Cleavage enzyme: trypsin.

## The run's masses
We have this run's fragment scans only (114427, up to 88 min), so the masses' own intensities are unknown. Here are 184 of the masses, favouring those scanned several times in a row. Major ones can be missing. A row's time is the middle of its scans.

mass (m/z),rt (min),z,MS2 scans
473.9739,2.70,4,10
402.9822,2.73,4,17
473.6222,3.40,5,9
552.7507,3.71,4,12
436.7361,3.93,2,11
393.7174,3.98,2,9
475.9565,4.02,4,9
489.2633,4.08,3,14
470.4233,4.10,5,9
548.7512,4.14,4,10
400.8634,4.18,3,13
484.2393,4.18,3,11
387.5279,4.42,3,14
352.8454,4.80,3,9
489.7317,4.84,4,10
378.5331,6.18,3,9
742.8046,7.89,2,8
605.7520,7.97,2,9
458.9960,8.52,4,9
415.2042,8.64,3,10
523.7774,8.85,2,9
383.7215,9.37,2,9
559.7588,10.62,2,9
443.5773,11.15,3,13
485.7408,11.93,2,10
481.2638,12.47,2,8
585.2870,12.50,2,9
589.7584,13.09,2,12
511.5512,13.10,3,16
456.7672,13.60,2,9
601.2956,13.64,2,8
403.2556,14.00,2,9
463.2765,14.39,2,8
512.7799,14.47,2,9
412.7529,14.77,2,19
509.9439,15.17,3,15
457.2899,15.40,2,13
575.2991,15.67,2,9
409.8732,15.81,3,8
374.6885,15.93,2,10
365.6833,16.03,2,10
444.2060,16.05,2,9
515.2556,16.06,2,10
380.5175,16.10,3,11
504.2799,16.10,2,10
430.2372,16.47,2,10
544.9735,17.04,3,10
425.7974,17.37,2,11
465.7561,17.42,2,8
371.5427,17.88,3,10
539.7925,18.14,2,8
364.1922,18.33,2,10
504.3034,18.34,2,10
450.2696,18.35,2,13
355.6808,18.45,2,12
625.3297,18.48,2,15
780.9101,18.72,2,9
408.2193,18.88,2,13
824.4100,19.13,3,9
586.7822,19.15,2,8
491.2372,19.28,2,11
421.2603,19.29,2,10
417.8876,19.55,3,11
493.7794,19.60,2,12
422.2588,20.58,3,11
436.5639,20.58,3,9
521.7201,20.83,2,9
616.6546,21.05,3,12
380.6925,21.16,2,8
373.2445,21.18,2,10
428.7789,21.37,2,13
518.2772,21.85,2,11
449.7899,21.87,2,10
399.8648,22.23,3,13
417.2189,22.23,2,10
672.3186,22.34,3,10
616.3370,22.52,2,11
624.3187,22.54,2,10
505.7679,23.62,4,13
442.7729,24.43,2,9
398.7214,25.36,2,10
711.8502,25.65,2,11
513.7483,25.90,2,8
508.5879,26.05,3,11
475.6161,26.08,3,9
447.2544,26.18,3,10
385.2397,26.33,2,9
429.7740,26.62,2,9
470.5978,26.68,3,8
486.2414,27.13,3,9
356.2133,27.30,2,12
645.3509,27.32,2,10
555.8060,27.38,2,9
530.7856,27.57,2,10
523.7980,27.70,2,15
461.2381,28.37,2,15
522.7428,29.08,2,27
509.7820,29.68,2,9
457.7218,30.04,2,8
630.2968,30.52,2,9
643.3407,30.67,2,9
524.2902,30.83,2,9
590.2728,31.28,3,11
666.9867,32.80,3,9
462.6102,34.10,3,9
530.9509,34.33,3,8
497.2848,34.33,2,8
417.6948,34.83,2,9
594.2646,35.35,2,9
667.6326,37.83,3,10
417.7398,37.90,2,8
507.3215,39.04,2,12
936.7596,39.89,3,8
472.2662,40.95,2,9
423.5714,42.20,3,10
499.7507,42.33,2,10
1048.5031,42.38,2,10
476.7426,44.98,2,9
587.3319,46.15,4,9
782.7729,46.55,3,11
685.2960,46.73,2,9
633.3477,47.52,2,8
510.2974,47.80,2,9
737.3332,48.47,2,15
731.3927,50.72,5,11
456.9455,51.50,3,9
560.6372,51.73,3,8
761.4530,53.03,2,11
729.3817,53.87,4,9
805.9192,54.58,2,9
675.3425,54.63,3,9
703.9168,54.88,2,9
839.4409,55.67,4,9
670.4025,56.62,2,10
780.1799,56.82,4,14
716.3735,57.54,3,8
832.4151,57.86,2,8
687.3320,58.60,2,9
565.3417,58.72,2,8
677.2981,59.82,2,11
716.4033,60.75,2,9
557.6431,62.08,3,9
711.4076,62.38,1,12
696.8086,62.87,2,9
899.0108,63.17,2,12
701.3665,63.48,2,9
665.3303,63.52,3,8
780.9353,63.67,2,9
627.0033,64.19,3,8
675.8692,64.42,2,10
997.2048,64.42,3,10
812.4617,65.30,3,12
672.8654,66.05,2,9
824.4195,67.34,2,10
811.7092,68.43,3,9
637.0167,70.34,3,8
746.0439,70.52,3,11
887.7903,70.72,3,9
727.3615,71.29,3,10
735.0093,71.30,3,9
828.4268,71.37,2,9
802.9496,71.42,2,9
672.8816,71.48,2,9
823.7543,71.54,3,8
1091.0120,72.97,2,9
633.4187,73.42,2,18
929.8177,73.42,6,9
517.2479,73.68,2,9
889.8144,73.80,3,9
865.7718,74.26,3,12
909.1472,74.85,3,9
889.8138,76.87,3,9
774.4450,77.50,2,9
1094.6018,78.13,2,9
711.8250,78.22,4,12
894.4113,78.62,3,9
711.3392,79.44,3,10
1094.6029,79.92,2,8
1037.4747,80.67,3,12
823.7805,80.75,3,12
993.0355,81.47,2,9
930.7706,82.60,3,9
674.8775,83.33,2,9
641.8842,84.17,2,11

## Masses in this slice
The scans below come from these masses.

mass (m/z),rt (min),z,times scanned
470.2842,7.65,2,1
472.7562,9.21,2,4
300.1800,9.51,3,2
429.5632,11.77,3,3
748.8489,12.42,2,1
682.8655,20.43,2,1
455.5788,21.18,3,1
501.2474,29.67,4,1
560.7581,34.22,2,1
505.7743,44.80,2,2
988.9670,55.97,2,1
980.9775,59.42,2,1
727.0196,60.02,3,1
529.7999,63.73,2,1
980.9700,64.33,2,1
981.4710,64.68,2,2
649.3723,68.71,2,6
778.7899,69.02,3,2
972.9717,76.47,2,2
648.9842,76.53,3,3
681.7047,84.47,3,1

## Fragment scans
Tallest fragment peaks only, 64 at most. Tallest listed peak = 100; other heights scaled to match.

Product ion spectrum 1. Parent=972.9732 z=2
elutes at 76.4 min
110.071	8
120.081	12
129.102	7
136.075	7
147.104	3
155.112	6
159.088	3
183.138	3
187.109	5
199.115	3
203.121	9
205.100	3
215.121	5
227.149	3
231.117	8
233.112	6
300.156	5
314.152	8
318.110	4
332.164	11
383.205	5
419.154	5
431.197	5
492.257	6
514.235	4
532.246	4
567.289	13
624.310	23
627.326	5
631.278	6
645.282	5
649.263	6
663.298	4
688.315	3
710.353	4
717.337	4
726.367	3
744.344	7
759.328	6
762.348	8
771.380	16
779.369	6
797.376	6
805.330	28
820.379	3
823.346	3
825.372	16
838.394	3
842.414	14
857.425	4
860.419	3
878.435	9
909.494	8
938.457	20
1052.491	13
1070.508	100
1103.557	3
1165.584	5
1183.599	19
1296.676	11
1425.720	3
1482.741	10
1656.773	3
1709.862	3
Marked peaks:
383.21: y3 +HLN
567.29: y5 +PS
624.31: y6 +G
771.38: y7 +F
842.41: y8 +A
1070.51: y10 +PM
1183.60: y11 +L
1296.68: y12 +L
1425.72: y13 +E
1482.74: y14 +G
231.12: b2 +VM
332.16: b3 +T
649.26: b6 +MGE
762.35: b7 +L
1052.49: y10-H2O
1165.58: y11-H2O
314.15: b3-H2O
744.34: b7-H2O
857.43: b8-H2O
203.12: a2
300.16: internal-GEL
318.11: internal-MGE
431.20: internal-MGEL
110.07: immonium H
120.08: immonium F
Suggested sequence: VMTMGELLPMAFGPSHLN
Confidence: 99%

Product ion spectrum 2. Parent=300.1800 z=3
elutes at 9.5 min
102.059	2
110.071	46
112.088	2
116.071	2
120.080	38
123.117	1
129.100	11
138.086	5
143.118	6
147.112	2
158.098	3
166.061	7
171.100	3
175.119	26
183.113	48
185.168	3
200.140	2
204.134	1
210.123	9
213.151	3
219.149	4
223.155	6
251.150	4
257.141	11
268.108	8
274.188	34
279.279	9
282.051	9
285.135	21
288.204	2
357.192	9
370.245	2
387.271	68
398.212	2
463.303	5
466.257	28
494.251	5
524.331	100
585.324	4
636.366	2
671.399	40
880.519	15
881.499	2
Marked peaks:
175.12: y1 +R
274.19: y2 +V
387.27: y3 +I
524.33: y4 +H
671.40: y5 +F
370.25: y3-NH3
210.12: b2-H2O
357.19: b3-H2O
494.25: b4-H2O
200.14: a2
223.16: internal-HI-CO
251.15: internal-HI
257.14: internal-FH-CO
285.14: internal-FH
110.07: immonium H
112.09: immonium R-NH3
120.08: immonium F
Suggested sequence: QVFHIVR
Confidence: 99%

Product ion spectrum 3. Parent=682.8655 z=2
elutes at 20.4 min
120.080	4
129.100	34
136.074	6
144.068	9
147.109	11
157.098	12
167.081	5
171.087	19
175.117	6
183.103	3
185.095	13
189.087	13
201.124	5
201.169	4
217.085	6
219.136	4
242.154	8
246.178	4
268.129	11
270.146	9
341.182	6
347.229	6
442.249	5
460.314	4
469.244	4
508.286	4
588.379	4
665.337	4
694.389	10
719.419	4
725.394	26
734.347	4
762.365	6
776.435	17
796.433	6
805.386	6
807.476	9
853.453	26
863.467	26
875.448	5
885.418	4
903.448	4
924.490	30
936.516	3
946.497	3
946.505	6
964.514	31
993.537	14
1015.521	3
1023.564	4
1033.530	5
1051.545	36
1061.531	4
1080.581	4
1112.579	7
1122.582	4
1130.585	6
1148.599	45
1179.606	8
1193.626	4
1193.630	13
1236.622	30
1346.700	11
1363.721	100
Marked peaks:
175.12: y1 +R
508.29: y4 +FVS
694.39: y6 +SV
807.48: y7 +I
936.52: y8 +E
993.54: y9 +G
1122.58: y10 +E
1179.61: y11 +G
1236.62: y12 +G
120.08: immonium F
Suggested sequence: KGGEGEISVFVSR
Confidence: 90%
Likely co-fragmented peptide: DTPSTSGMQLTVK (2+, m/z 682.84): y3 347.23, y4 460.31, y7 776.44, y8 863.47, y9 964.51, y10 1051.55, y11 1148.60

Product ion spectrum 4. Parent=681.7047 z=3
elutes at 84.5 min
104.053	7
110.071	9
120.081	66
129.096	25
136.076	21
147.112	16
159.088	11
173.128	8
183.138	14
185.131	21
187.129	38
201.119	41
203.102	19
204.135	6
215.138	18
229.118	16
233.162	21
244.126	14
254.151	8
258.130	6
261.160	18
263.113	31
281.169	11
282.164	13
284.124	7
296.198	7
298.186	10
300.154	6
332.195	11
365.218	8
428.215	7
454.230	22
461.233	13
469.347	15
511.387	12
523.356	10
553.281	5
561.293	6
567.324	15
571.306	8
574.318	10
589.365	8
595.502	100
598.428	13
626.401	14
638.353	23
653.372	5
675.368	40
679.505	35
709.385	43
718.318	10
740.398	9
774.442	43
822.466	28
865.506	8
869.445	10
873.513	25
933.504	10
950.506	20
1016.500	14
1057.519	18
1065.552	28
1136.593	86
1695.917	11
Marked peaks:
147.11: y1 +K
204.14: y2 +G
332.20: y3 +Q
461.23: y4 +E
574.32: y5 +I
675.37: y6 +T
774.44: y7 +V
873.51: y8 +V
1695.92: y16
261.16: b2 +FL
1057.52: b10
233.16: a2
300.15: internal-IGE
428.22: internal-IEQG
120.08: immonium F
Suggested sequence: FLSPPSIGEEIVVTIEQGK
Confidence: 99%

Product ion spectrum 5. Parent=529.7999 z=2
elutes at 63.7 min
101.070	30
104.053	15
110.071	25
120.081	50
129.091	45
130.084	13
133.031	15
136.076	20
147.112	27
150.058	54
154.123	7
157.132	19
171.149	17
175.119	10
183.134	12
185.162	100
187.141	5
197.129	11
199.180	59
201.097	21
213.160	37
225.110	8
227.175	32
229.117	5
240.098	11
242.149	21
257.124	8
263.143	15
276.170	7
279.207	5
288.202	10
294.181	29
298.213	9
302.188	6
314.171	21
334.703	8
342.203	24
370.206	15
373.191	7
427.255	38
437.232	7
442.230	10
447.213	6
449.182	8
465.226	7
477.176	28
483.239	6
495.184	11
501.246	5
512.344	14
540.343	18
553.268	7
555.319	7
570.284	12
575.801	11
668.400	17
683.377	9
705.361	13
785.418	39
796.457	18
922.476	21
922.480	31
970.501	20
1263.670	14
Marked peaks:
150.06: y1 +M
263.14: y2 +I
227.18: b2 +LI
298.21: b3 +A
427.26: b4 +E
540.34: b5 +L
668.40: b6 +Q
796.46: b7 +Q
373.19: y3-H2O
501.25: y4-H2O
199.18: a2
512.34: a5
314.17: internal-IAE
370.21: internal-LQQ
442.23: internal-AELQ
101.07: immonium Q
104.05: immonium M
Suggested sequence: LIAELQQIM
Confidence: 99%

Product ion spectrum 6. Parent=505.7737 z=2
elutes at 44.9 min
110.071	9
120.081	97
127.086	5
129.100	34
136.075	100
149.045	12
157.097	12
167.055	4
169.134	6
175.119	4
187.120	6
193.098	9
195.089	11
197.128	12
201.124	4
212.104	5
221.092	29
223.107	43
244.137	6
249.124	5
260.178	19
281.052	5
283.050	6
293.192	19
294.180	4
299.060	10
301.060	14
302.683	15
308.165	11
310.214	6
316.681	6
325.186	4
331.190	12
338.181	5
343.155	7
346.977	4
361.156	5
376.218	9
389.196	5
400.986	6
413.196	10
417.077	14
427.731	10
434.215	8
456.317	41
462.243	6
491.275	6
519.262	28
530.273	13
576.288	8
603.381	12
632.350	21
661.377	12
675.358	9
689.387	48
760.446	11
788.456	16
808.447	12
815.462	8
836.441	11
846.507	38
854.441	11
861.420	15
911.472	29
Marked peaks:
223.11: y2 +FG
530.27: y5 +HGI
854.44: y8 +PNL
427.73: y8(2+)
911.47: y9 +G
157.10: b2 +VG
675.36: b7
338.18: b7(2+)
325.19: internal-PNL
462.24: internal-PNLH
632.35: internal-PNLHGI
110.07: immonium H
120.08: immonium F
Suggested sequence: VGPNLHGIFG
Confidence: 98%

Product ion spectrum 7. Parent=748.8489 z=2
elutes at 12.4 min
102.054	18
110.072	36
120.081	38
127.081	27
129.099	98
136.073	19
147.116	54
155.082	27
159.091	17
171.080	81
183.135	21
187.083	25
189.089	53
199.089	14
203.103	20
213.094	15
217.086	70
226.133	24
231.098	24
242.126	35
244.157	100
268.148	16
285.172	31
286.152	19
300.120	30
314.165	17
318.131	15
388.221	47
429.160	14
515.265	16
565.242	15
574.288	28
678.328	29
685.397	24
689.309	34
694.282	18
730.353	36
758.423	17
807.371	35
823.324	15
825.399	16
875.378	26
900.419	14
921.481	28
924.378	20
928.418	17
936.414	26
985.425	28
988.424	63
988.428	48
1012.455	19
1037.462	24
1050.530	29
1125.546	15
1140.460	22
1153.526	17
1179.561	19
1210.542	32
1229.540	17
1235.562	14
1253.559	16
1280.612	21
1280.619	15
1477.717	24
Marked peaks:
758.42: y6
921.48: y7 +Y
1050.53: y8 +E
1179.56: y9 +E
1280.62: y10 +T
217.09: b2 +SE
318.13: b3 +T
1140.46: b9
300.12: b3-H2O
429.16: b4-H2O
189.09: a2
102.05: immonium E
110.07: immonium H
136.07: immonium Y
Suggested sequence: SETEEYTYHIPK
Confidence: 99%

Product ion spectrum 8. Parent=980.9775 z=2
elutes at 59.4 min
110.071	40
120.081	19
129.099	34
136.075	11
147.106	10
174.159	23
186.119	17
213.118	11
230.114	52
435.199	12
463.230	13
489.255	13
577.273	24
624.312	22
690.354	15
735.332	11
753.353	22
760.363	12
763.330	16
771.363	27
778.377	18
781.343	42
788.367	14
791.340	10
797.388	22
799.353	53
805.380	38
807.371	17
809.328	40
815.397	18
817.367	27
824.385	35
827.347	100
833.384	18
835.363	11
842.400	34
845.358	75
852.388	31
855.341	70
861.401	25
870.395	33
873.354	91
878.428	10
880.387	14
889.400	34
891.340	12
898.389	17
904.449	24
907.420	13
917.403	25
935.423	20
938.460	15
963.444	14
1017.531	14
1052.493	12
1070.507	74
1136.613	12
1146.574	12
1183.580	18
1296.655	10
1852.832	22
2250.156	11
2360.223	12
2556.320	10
Compared with scan 1, the neutral mass is about 16.01 Da heavier. Shared peaks include scan 1's y6, y7, y8, y10, y11 and y12.
Marked peaks:
624.31: y6
771.36: y7 +F
842.40: y8 +A
1070.51: y10 +PM
1183.58: y11 +L
1296.66: y12 +L
815.40: y15(2+) +M[+15.9949]GE
753.35: y7-H2O
824.39: y8-H2O
1052.49: y10-H2O
110.07: immonium H
120.08: immonium F
Suggested sequence: VMTM[+15.9949]GELLPMAFGPSHLN
Confidence: 85%
Lower-ranked matches: VM[+15.9949]TMGELLPMAFGPSHLN (5%)

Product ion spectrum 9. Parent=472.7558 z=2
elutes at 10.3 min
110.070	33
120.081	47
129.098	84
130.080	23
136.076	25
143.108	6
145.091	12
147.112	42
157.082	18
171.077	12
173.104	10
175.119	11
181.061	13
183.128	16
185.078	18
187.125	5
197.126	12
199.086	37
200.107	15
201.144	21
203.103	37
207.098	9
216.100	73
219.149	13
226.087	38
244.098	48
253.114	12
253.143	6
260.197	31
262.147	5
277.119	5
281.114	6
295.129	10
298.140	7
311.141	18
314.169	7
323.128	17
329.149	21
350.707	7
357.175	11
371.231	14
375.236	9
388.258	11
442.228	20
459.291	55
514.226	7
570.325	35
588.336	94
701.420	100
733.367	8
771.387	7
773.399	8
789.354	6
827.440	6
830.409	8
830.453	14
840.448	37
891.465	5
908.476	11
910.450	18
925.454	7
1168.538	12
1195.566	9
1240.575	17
Marked peaks:
147.11: y1 +K
260.20: y2 +L
388.26: y3 +Q
459.29: y4 +A
588.34: y5 +E
701.42: y6 +L
830.45: y7 +E
357.18: b3 +NEL
371.23: y3-NH3
570.33: y5-H2O
226.09: b2-H2O
216.10: a2
314.17: internal-LEA
442.23: internal-LEAQ
Suggested sequence: NELEAQLK
Confidence: 99%

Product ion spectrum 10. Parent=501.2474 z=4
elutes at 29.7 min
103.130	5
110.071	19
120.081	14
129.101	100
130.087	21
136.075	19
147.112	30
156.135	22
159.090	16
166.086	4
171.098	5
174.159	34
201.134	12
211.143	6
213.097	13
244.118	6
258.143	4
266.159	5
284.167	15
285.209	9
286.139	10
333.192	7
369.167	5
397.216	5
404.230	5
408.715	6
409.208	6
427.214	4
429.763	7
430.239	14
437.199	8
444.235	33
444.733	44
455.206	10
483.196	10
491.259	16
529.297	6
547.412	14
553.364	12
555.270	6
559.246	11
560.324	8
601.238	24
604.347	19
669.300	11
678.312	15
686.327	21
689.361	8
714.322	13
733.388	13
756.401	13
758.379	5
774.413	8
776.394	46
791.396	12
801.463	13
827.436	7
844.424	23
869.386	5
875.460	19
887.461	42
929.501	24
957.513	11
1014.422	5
Marked peaks:
147.11: y1 +K
284.17: y2 +H
560.32: y4 +YL
689.36: y5 +E
776.39: y6 +S
875.46: y7 +V
758.38: y13(2+)
601.24: b5
714.32: b6 +I
1014.42: b9 +QDG
129.10: y1-H2O
130.09: y1-NH3
266.16: y2-H2O
686.33: a6
286.14: internal-DGL
110.07: immonium H
136.08: immonium Y
Suggested sequence: YEHGNIQDGLVSEYLHK
Confidence: 99%

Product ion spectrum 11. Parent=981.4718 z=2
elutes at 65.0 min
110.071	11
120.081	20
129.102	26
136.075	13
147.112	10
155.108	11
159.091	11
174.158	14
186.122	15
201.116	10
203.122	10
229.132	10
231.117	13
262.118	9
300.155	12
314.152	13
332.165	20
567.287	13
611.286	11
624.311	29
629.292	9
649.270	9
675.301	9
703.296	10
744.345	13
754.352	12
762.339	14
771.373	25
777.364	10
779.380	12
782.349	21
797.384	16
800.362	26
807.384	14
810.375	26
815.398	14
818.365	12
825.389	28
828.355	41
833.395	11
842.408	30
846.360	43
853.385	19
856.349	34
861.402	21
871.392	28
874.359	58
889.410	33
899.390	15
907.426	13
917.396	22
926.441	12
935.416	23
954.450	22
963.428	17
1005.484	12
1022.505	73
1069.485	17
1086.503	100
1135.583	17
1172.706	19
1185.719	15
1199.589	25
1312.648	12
Marked peaks:
567.29: y5
624.31: y6 +G
771.37: y7 +F
842.41: y8 +A
1086.50: y10 +PM[+15.9949]
1199.59: y11 +L
815.40: y15(2+)
231.12: b2 +VM
332.17: b3 +T
649.27: b6 +MGE
754.35: y7-NH3
825.39: y8-NH3
1022.51: y10-CH4SO
1069.49: y10-NH3
1135.58: y11-CH4SO
314.15: b3-H2O
744.35: b7-H2O
203.12: a2
300.16: internal-GEL
110.07: immonium H
120.08: immonium F
Suggested sequence: VMTMGELLPM[+15.9949]AFGPSHLN as its M+1 isotope
Confidence: 55%
Lower-ranked matches: VMTMGELLP[+15.9949]MAFGPSHLN as its M+1 isotope (45%)

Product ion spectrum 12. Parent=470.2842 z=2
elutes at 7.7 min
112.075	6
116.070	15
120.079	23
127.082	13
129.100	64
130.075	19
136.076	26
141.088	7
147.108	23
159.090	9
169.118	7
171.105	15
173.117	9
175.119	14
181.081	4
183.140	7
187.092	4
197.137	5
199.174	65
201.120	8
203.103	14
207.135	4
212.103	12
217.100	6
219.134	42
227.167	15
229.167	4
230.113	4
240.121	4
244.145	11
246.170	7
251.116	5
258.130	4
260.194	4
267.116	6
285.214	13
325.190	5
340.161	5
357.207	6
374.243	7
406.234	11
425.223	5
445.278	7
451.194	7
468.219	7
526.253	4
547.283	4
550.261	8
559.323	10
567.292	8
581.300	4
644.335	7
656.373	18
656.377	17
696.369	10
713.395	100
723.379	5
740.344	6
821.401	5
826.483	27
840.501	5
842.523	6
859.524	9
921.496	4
Marked peaks:
374.24: y3 +QVK
445.28: y4 +A
559.32: y5 +N
656.37: y6 +P
713.40: y7 +G
357.21: y7(2+)
826.48: y8 +L
696.37: y7-NH3
340.16: internal-GPNA
Suggested sequence: ILGPNAQVK
Confidence: 99%

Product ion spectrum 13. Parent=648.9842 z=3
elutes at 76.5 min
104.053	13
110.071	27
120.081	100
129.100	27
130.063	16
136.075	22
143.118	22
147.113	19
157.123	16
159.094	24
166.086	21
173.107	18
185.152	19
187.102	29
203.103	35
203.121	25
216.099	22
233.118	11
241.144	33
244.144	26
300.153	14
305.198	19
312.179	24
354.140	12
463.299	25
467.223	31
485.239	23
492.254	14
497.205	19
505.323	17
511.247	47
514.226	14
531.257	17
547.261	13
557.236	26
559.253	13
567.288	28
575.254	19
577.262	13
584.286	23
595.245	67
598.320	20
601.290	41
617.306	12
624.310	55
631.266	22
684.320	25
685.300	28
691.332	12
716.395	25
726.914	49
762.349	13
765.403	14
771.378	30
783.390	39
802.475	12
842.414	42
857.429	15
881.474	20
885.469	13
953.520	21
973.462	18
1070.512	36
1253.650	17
The same neutral mass as scan 1, in a different charge state and at about the same time. Shared peaks include scan 1's b7, y5, y6, y7, y8 and y10.
Marked peaks:
567.29: y5
624.31: y6 +G
771.38: y7 +F
842.41: y8 +A
973.46: y9 +M
1070.51: y10 +P
762.35: b7
857.43: b8-H2O
203.12: a2
300.15: internal-GEL
104.05: immonium M
110.07: immonium H
120.08: immonium F
Suggested sequence: VMTMGELLPMAFGPSHLN
Confidence: 90%

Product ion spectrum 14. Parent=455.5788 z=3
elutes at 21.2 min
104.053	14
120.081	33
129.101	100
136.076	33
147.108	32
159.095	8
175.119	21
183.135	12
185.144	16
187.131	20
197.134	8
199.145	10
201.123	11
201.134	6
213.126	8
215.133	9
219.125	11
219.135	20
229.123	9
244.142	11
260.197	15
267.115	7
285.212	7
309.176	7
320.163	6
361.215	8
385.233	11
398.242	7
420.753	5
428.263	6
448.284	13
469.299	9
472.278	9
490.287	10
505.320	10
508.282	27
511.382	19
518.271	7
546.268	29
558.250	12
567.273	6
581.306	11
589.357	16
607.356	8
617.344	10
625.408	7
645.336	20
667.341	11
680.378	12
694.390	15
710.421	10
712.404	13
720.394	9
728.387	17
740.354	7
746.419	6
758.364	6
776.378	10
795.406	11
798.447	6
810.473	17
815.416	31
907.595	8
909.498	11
The same neutral mass as scan 3, at another charge. The peaks in common include scan 3's y1, y4 and y6.
Marked peaks:
175.12: y1 +R
361.22: y3 +VS
508.28: y4 +F
607.36: y5 +V
694.39: y6 +S
558.25: b6
758.36: b8 +IS
244.14: y2-H2O
589.36: y5-H2O
581.31: y11-H2O(2+)
740.35: b8-H2O
120.08: immonium F
Suggested sequence: KGGEGEISVFVSR
Confidence: 99%

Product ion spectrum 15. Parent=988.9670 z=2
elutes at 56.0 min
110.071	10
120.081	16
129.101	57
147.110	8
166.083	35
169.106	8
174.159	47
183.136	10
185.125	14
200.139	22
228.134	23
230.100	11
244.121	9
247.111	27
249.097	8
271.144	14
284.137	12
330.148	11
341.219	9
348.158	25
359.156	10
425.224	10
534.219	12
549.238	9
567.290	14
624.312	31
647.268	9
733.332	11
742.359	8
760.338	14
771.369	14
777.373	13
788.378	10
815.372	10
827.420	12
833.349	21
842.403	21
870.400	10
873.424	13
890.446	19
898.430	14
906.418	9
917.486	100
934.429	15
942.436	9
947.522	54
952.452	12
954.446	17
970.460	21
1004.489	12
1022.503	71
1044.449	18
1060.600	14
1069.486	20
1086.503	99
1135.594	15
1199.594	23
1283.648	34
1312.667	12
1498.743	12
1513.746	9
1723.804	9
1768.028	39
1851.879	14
Against scan 8, this peptide measures about 15.98 Da heavier. Recurring here: scan 8's y6, y7 and y8. Moved by the same mass: scan 8's y10 to 1086.50.
Marked peaks:
567.29: y5
624.31: y6 +G
771.37: y7 +F
842.40: y8 +A
1086.50: y10 +PM[+15.9949]
1199.59: y11 +L
1312.67: y12 +L
1498.74: y14 +GE
247.11: b2 +VM[+15.9949]
348.16: b3 +T
228.13: y2-H2O
1022.50: y10-CH4SO
1069.49: y10-NH3
1135.59: y11-CH4SO
330.15: b3-H2O
760.34: b7-H2O
873.42: b8-H2O
970.46: b9-H2O
110.07: immonium H
120.08: immonium F
Suggested sequence: VM[+15.9949]TMGELLPM[+15.9949]AFGPSHLN
Confidence: 99%

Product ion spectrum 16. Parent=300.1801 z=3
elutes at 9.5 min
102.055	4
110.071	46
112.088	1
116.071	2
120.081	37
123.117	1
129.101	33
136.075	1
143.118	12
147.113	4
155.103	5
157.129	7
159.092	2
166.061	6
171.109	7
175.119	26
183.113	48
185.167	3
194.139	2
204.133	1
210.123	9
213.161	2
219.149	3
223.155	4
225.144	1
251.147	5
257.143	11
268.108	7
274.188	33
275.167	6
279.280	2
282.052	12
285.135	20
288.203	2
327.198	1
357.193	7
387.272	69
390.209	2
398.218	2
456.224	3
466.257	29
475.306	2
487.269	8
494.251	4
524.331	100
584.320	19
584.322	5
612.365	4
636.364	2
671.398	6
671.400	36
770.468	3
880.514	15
The same precursor as scan 2 and at about the same time. The peaks in common include scan 2's y1, y2, y3, y4 and y5.
Marked peaks:
175.12: y1 +R
274.19: y2 +V
387.27: y3 +I
194.14: y3(2+)
524.33: y4 +H
671.40: y5 +F
770.47: y6 +V
210.12: b2-H2O
357.19: b3-H2O
494.25: b4-H2O
185.17: internal-IV-CO
213.16: internal-IV
285.14: internal-FH
398.22: internal-FHI
110.07: immonium H
112.09: immonium R-NH3
120.08: immonium F
Suggested sequence: QVFHIVR
Confidence: 99%

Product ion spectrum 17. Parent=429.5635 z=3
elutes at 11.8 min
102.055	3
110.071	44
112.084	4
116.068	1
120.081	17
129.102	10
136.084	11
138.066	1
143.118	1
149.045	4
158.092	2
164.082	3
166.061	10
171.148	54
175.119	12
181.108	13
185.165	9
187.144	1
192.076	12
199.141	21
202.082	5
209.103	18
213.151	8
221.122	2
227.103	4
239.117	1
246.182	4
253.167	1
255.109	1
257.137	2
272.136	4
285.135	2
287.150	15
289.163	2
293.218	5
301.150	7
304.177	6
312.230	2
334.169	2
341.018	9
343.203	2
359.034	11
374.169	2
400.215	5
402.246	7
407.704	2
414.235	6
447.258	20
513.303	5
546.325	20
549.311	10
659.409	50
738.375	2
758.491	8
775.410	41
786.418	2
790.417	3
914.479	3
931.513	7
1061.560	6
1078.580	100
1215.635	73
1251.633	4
Marked peaks:
175.12: y1 +R
289.16: y2 +N
402.25: y3 +L
549.31: y4 +F
775.41: y6 +PE
931.51: y7 +R
1078.58: y8 +F
1215.64: y9 +H
209.10: b2 +AH
738.38: b6
158.09: y1-NH3
272.14: y2-NH3
914.48: y7-NH3
1061.56: y8-NH3
181.11: a2
227.10: internal-PE
285.14: internal-HF
304.18: internal-FR
374.17: internal-PEF
102.06: immonium E
110.07: immonium H
120.08: immonium F
Suggested sequence: AHFRPEFLNR
Confidence: 99%
Likely co-fragmented peptide: VVLVSNVK (2+, m/z 429.28): y2 246.18, b3 312.23, y4 447.26, y5 546.33, y6 659.41

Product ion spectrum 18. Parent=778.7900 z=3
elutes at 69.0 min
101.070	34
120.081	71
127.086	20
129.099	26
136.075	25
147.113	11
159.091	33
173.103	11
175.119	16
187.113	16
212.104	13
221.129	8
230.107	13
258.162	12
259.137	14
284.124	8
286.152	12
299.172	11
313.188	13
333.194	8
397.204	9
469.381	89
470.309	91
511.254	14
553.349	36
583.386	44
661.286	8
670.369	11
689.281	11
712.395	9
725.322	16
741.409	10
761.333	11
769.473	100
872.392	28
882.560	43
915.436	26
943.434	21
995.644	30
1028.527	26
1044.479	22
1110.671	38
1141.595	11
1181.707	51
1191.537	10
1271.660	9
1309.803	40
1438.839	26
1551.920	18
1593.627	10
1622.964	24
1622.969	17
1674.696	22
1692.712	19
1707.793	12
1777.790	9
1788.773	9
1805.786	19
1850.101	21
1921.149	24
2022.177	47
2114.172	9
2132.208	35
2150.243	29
Marked peaks:
175.12: y1 +R
470.31: y4 +PVV
583.39: y5 +I
769.47: y6 +W
882.56: y7 +L
995.64: y8 +L
1110.67: y9 +D
1181.71: y10 +A
1309.80: y11 +K
1438.84: y12 +E
1551.92: y13 +L
1622.96: y14 +A
1850.10: y16 +NI
1921.15: y17 +A
2022.18: y18 +T
2150.24: y19 +Q
313.19: b3 +AIQ
712.40: b7
670.37: b13(2+)
2132.21: y19-H2O
397.20: b4-NH3
299.17: internal-ANI
101.07: immonium Q
159.09: immonium W
Suggested sequence: AIQTANIALEKADLLWIPVVR
Confidence: 99%

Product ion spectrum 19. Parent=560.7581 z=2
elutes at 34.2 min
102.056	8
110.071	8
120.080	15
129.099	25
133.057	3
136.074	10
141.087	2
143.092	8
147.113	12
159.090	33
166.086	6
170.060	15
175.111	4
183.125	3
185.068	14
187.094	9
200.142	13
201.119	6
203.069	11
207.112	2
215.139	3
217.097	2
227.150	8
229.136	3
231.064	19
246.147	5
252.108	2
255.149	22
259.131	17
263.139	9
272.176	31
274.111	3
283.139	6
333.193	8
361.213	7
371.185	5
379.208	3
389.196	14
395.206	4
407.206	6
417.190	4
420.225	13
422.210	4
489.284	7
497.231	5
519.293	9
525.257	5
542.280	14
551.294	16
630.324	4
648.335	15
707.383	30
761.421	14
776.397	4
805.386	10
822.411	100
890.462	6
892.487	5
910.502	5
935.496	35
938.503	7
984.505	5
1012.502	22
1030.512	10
Marked peaks:
147.11: y1 +K
333.19: y2 +W
420.23: y3 +S
519.29: y4 +V
648.34: y5 +E
761.42: y6 +L
890.46: y7 +E
231.06: b2 +DD
630.32: y5-H2O
203.07: a2
102.06: immonium E
159.09: immonium W
Suggested sequence: DDELEVSWK
Confidence: 99%

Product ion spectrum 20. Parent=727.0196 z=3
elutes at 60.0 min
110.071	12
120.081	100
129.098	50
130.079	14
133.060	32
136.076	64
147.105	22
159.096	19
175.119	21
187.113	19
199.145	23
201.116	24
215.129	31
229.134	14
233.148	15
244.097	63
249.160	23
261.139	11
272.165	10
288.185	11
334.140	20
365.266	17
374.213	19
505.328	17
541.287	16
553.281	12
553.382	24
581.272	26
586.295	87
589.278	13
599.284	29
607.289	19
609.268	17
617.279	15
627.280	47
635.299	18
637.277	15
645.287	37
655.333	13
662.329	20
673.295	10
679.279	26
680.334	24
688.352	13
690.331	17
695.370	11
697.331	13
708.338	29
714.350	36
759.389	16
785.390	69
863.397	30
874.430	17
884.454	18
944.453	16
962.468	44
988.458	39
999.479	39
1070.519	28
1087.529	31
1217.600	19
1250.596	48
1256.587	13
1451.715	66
Marked peaks:
175.12: y1 +R
586.30: y5
714.35: y6 +Q
785.39: y7 +A
884.45: y8 +V
999.48: y9 +D
1070.52: y10 +A
1217.60: y11 +F
374.21: b3 +M[+15.9949]LI
863.40: b8
962.47: b9 +V
229.13: y2-NH3
697.33: y6-NH3
944.45: b9-H2O
334.14: internal-FAD
120.08: immonium F
Suggested sequence: M[+15.9949]LIGM[+15.9949]VDAVFADVAQPDQAR
Confidence: 99%

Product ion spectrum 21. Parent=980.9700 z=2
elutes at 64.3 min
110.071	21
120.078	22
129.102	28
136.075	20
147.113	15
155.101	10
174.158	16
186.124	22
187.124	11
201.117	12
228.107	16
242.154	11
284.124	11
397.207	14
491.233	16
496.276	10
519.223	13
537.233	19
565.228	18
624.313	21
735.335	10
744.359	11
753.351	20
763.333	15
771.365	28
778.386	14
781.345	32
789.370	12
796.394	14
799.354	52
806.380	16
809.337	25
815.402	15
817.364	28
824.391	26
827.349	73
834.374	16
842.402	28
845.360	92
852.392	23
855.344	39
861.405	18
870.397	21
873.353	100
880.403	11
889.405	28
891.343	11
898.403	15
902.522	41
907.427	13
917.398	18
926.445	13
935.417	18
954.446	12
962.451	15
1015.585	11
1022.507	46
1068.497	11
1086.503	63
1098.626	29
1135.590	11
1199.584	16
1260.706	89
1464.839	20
The same precursor as scan 8, but 5 min later. A modification may sit on another residue here, which would move the fragments between the two sites. Recurring here: that scan's y6, y7, y8 and y15(2+).
Marked peaks:
624.31: y6
771.37: y7 +F
842.40: y8 +A
1086.50: y10 +PM[+15.9949]
1199.58: y11 +L
815.40: y15(2+)
824.39: y8-H2O
1022.51: y10-CH4SO
1068.50: y10-H2O
1135.59: y11-CH4SO
806.38: y15-H2O(2+)
110.07: immonium H
120.08: immonium F
Suggested sequence: VMTMGELLPM[+15.9949]AFGPSHLN
Confidence: 90%

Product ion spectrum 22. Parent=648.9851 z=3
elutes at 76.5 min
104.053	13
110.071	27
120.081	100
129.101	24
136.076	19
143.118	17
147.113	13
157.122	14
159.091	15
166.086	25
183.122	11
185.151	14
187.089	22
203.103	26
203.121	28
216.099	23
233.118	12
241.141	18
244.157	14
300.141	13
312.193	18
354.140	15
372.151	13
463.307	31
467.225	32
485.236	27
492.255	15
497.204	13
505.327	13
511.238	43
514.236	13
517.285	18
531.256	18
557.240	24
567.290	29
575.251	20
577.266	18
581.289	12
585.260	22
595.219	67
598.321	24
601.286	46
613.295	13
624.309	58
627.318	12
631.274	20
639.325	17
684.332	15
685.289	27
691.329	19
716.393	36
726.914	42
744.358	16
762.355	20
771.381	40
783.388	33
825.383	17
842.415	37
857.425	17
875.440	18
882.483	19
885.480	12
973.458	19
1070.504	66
The same neutral mass as scan 1, at another charge and at about the same time. The peaks in common include scan 1's b7, y5, y6, y7, y8 and y10.
Marked peaks:
567.29: y5
624.31: y6 +G
771.38: y7 +F
842.42: y8 +A
973.46: y9 +M
1070.50: y10 +P
762.36: b7
875.44: b8 +L
825.38: y8-NH3
857.43: b8-H2O
203.12: a2
601.29: internal-PMAFGP
104.05: immonium M
110.07: immonium H
120.08: immonium F
Suggested sequence: VMTMGELLPMAFGPSHLN
Confidence: 90%

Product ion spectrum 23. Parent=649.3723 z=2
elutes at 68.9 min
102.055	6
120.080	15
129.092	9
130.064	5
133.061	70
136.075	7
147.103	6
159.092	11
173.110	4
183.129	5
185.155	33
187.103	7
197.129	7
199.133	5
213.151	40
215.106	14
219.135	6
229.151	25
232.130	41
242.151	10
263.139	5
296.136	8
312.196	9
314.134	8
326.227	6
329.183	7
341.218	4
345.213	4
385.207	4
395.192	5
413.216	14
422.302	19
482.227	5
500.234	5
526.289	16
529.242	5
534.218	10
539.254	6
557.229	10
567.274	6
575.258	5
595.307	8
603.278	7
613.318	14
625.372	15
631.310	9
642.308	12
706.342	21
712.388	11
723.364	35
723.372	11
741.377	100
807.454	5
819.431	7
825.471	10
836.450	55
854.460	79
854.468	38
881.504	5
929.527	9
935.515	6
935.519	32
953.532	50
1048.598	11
Marked peaks:
133.06: y1 +N
232.13: y2 +V
345.21: y3 +L
242.15: b2 +QL
329.18: b3 +S
642.31: b6 +PDT
741.38: b7 +V
854.46: b8 +L
953.53: b9 +V
215.11: y2-NH3
723.36: b7-H2O
836.45: b8-H2O
935.52: b9-H2O
1048.60: b10-H2O
314.13: internal-PDT
526.29: internal-PDTVL
Suggested sequence: QLSPDTVLVLVN
Confidence: 99%

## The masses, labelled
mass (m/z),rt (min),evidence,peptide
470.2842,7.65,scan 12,ILGPNAQVK
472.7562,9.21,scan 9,NELEAQLK
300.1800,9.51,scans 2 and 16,QVFHIVR
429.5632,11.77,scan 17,AHFRPEFLNR
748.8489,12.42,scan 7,SETEEYTYHIPK
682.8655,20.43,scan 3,KGGEGEISVFVSR
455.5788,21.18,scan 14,KGGEGEISVFVSR
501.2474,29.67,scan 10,YEHGNIQDGLVSEYLHK
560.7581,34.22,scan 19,DDELEVSWK
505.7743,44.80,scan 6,VGPNLHGIFG
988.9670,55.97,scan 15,VM[+15.9949]TMGELLPM[+15.9949]AFGPSHLN
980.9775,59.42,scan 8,VMTM[+15.9949]GELLPMAFGPSHLN (site uncertain)
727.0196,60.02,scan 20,M[+15.9949]LIGM[+15.9949]VDAVFADVAQPDQAR
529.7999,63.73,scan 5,LIAELQQIM
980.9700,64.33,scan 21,VMTMGELLPM[+15.9949]AFGPSHLN
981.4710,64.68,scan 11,VMTMGELLPM[+15.9949]AFGPSHLN as its M+1 isotope (site uncertain)
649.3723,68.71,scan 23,QLSPDTVLVLVN
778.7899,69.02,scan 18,AIQTANIALEKADLLWIPVVR
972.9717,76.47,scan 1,VMTMGELLPMAFGPSHLN
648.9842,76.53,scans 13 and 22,VMTMGELLPMAFGPSHLN
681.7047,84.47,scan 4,FLSPPSIGEEIVVTIEQGK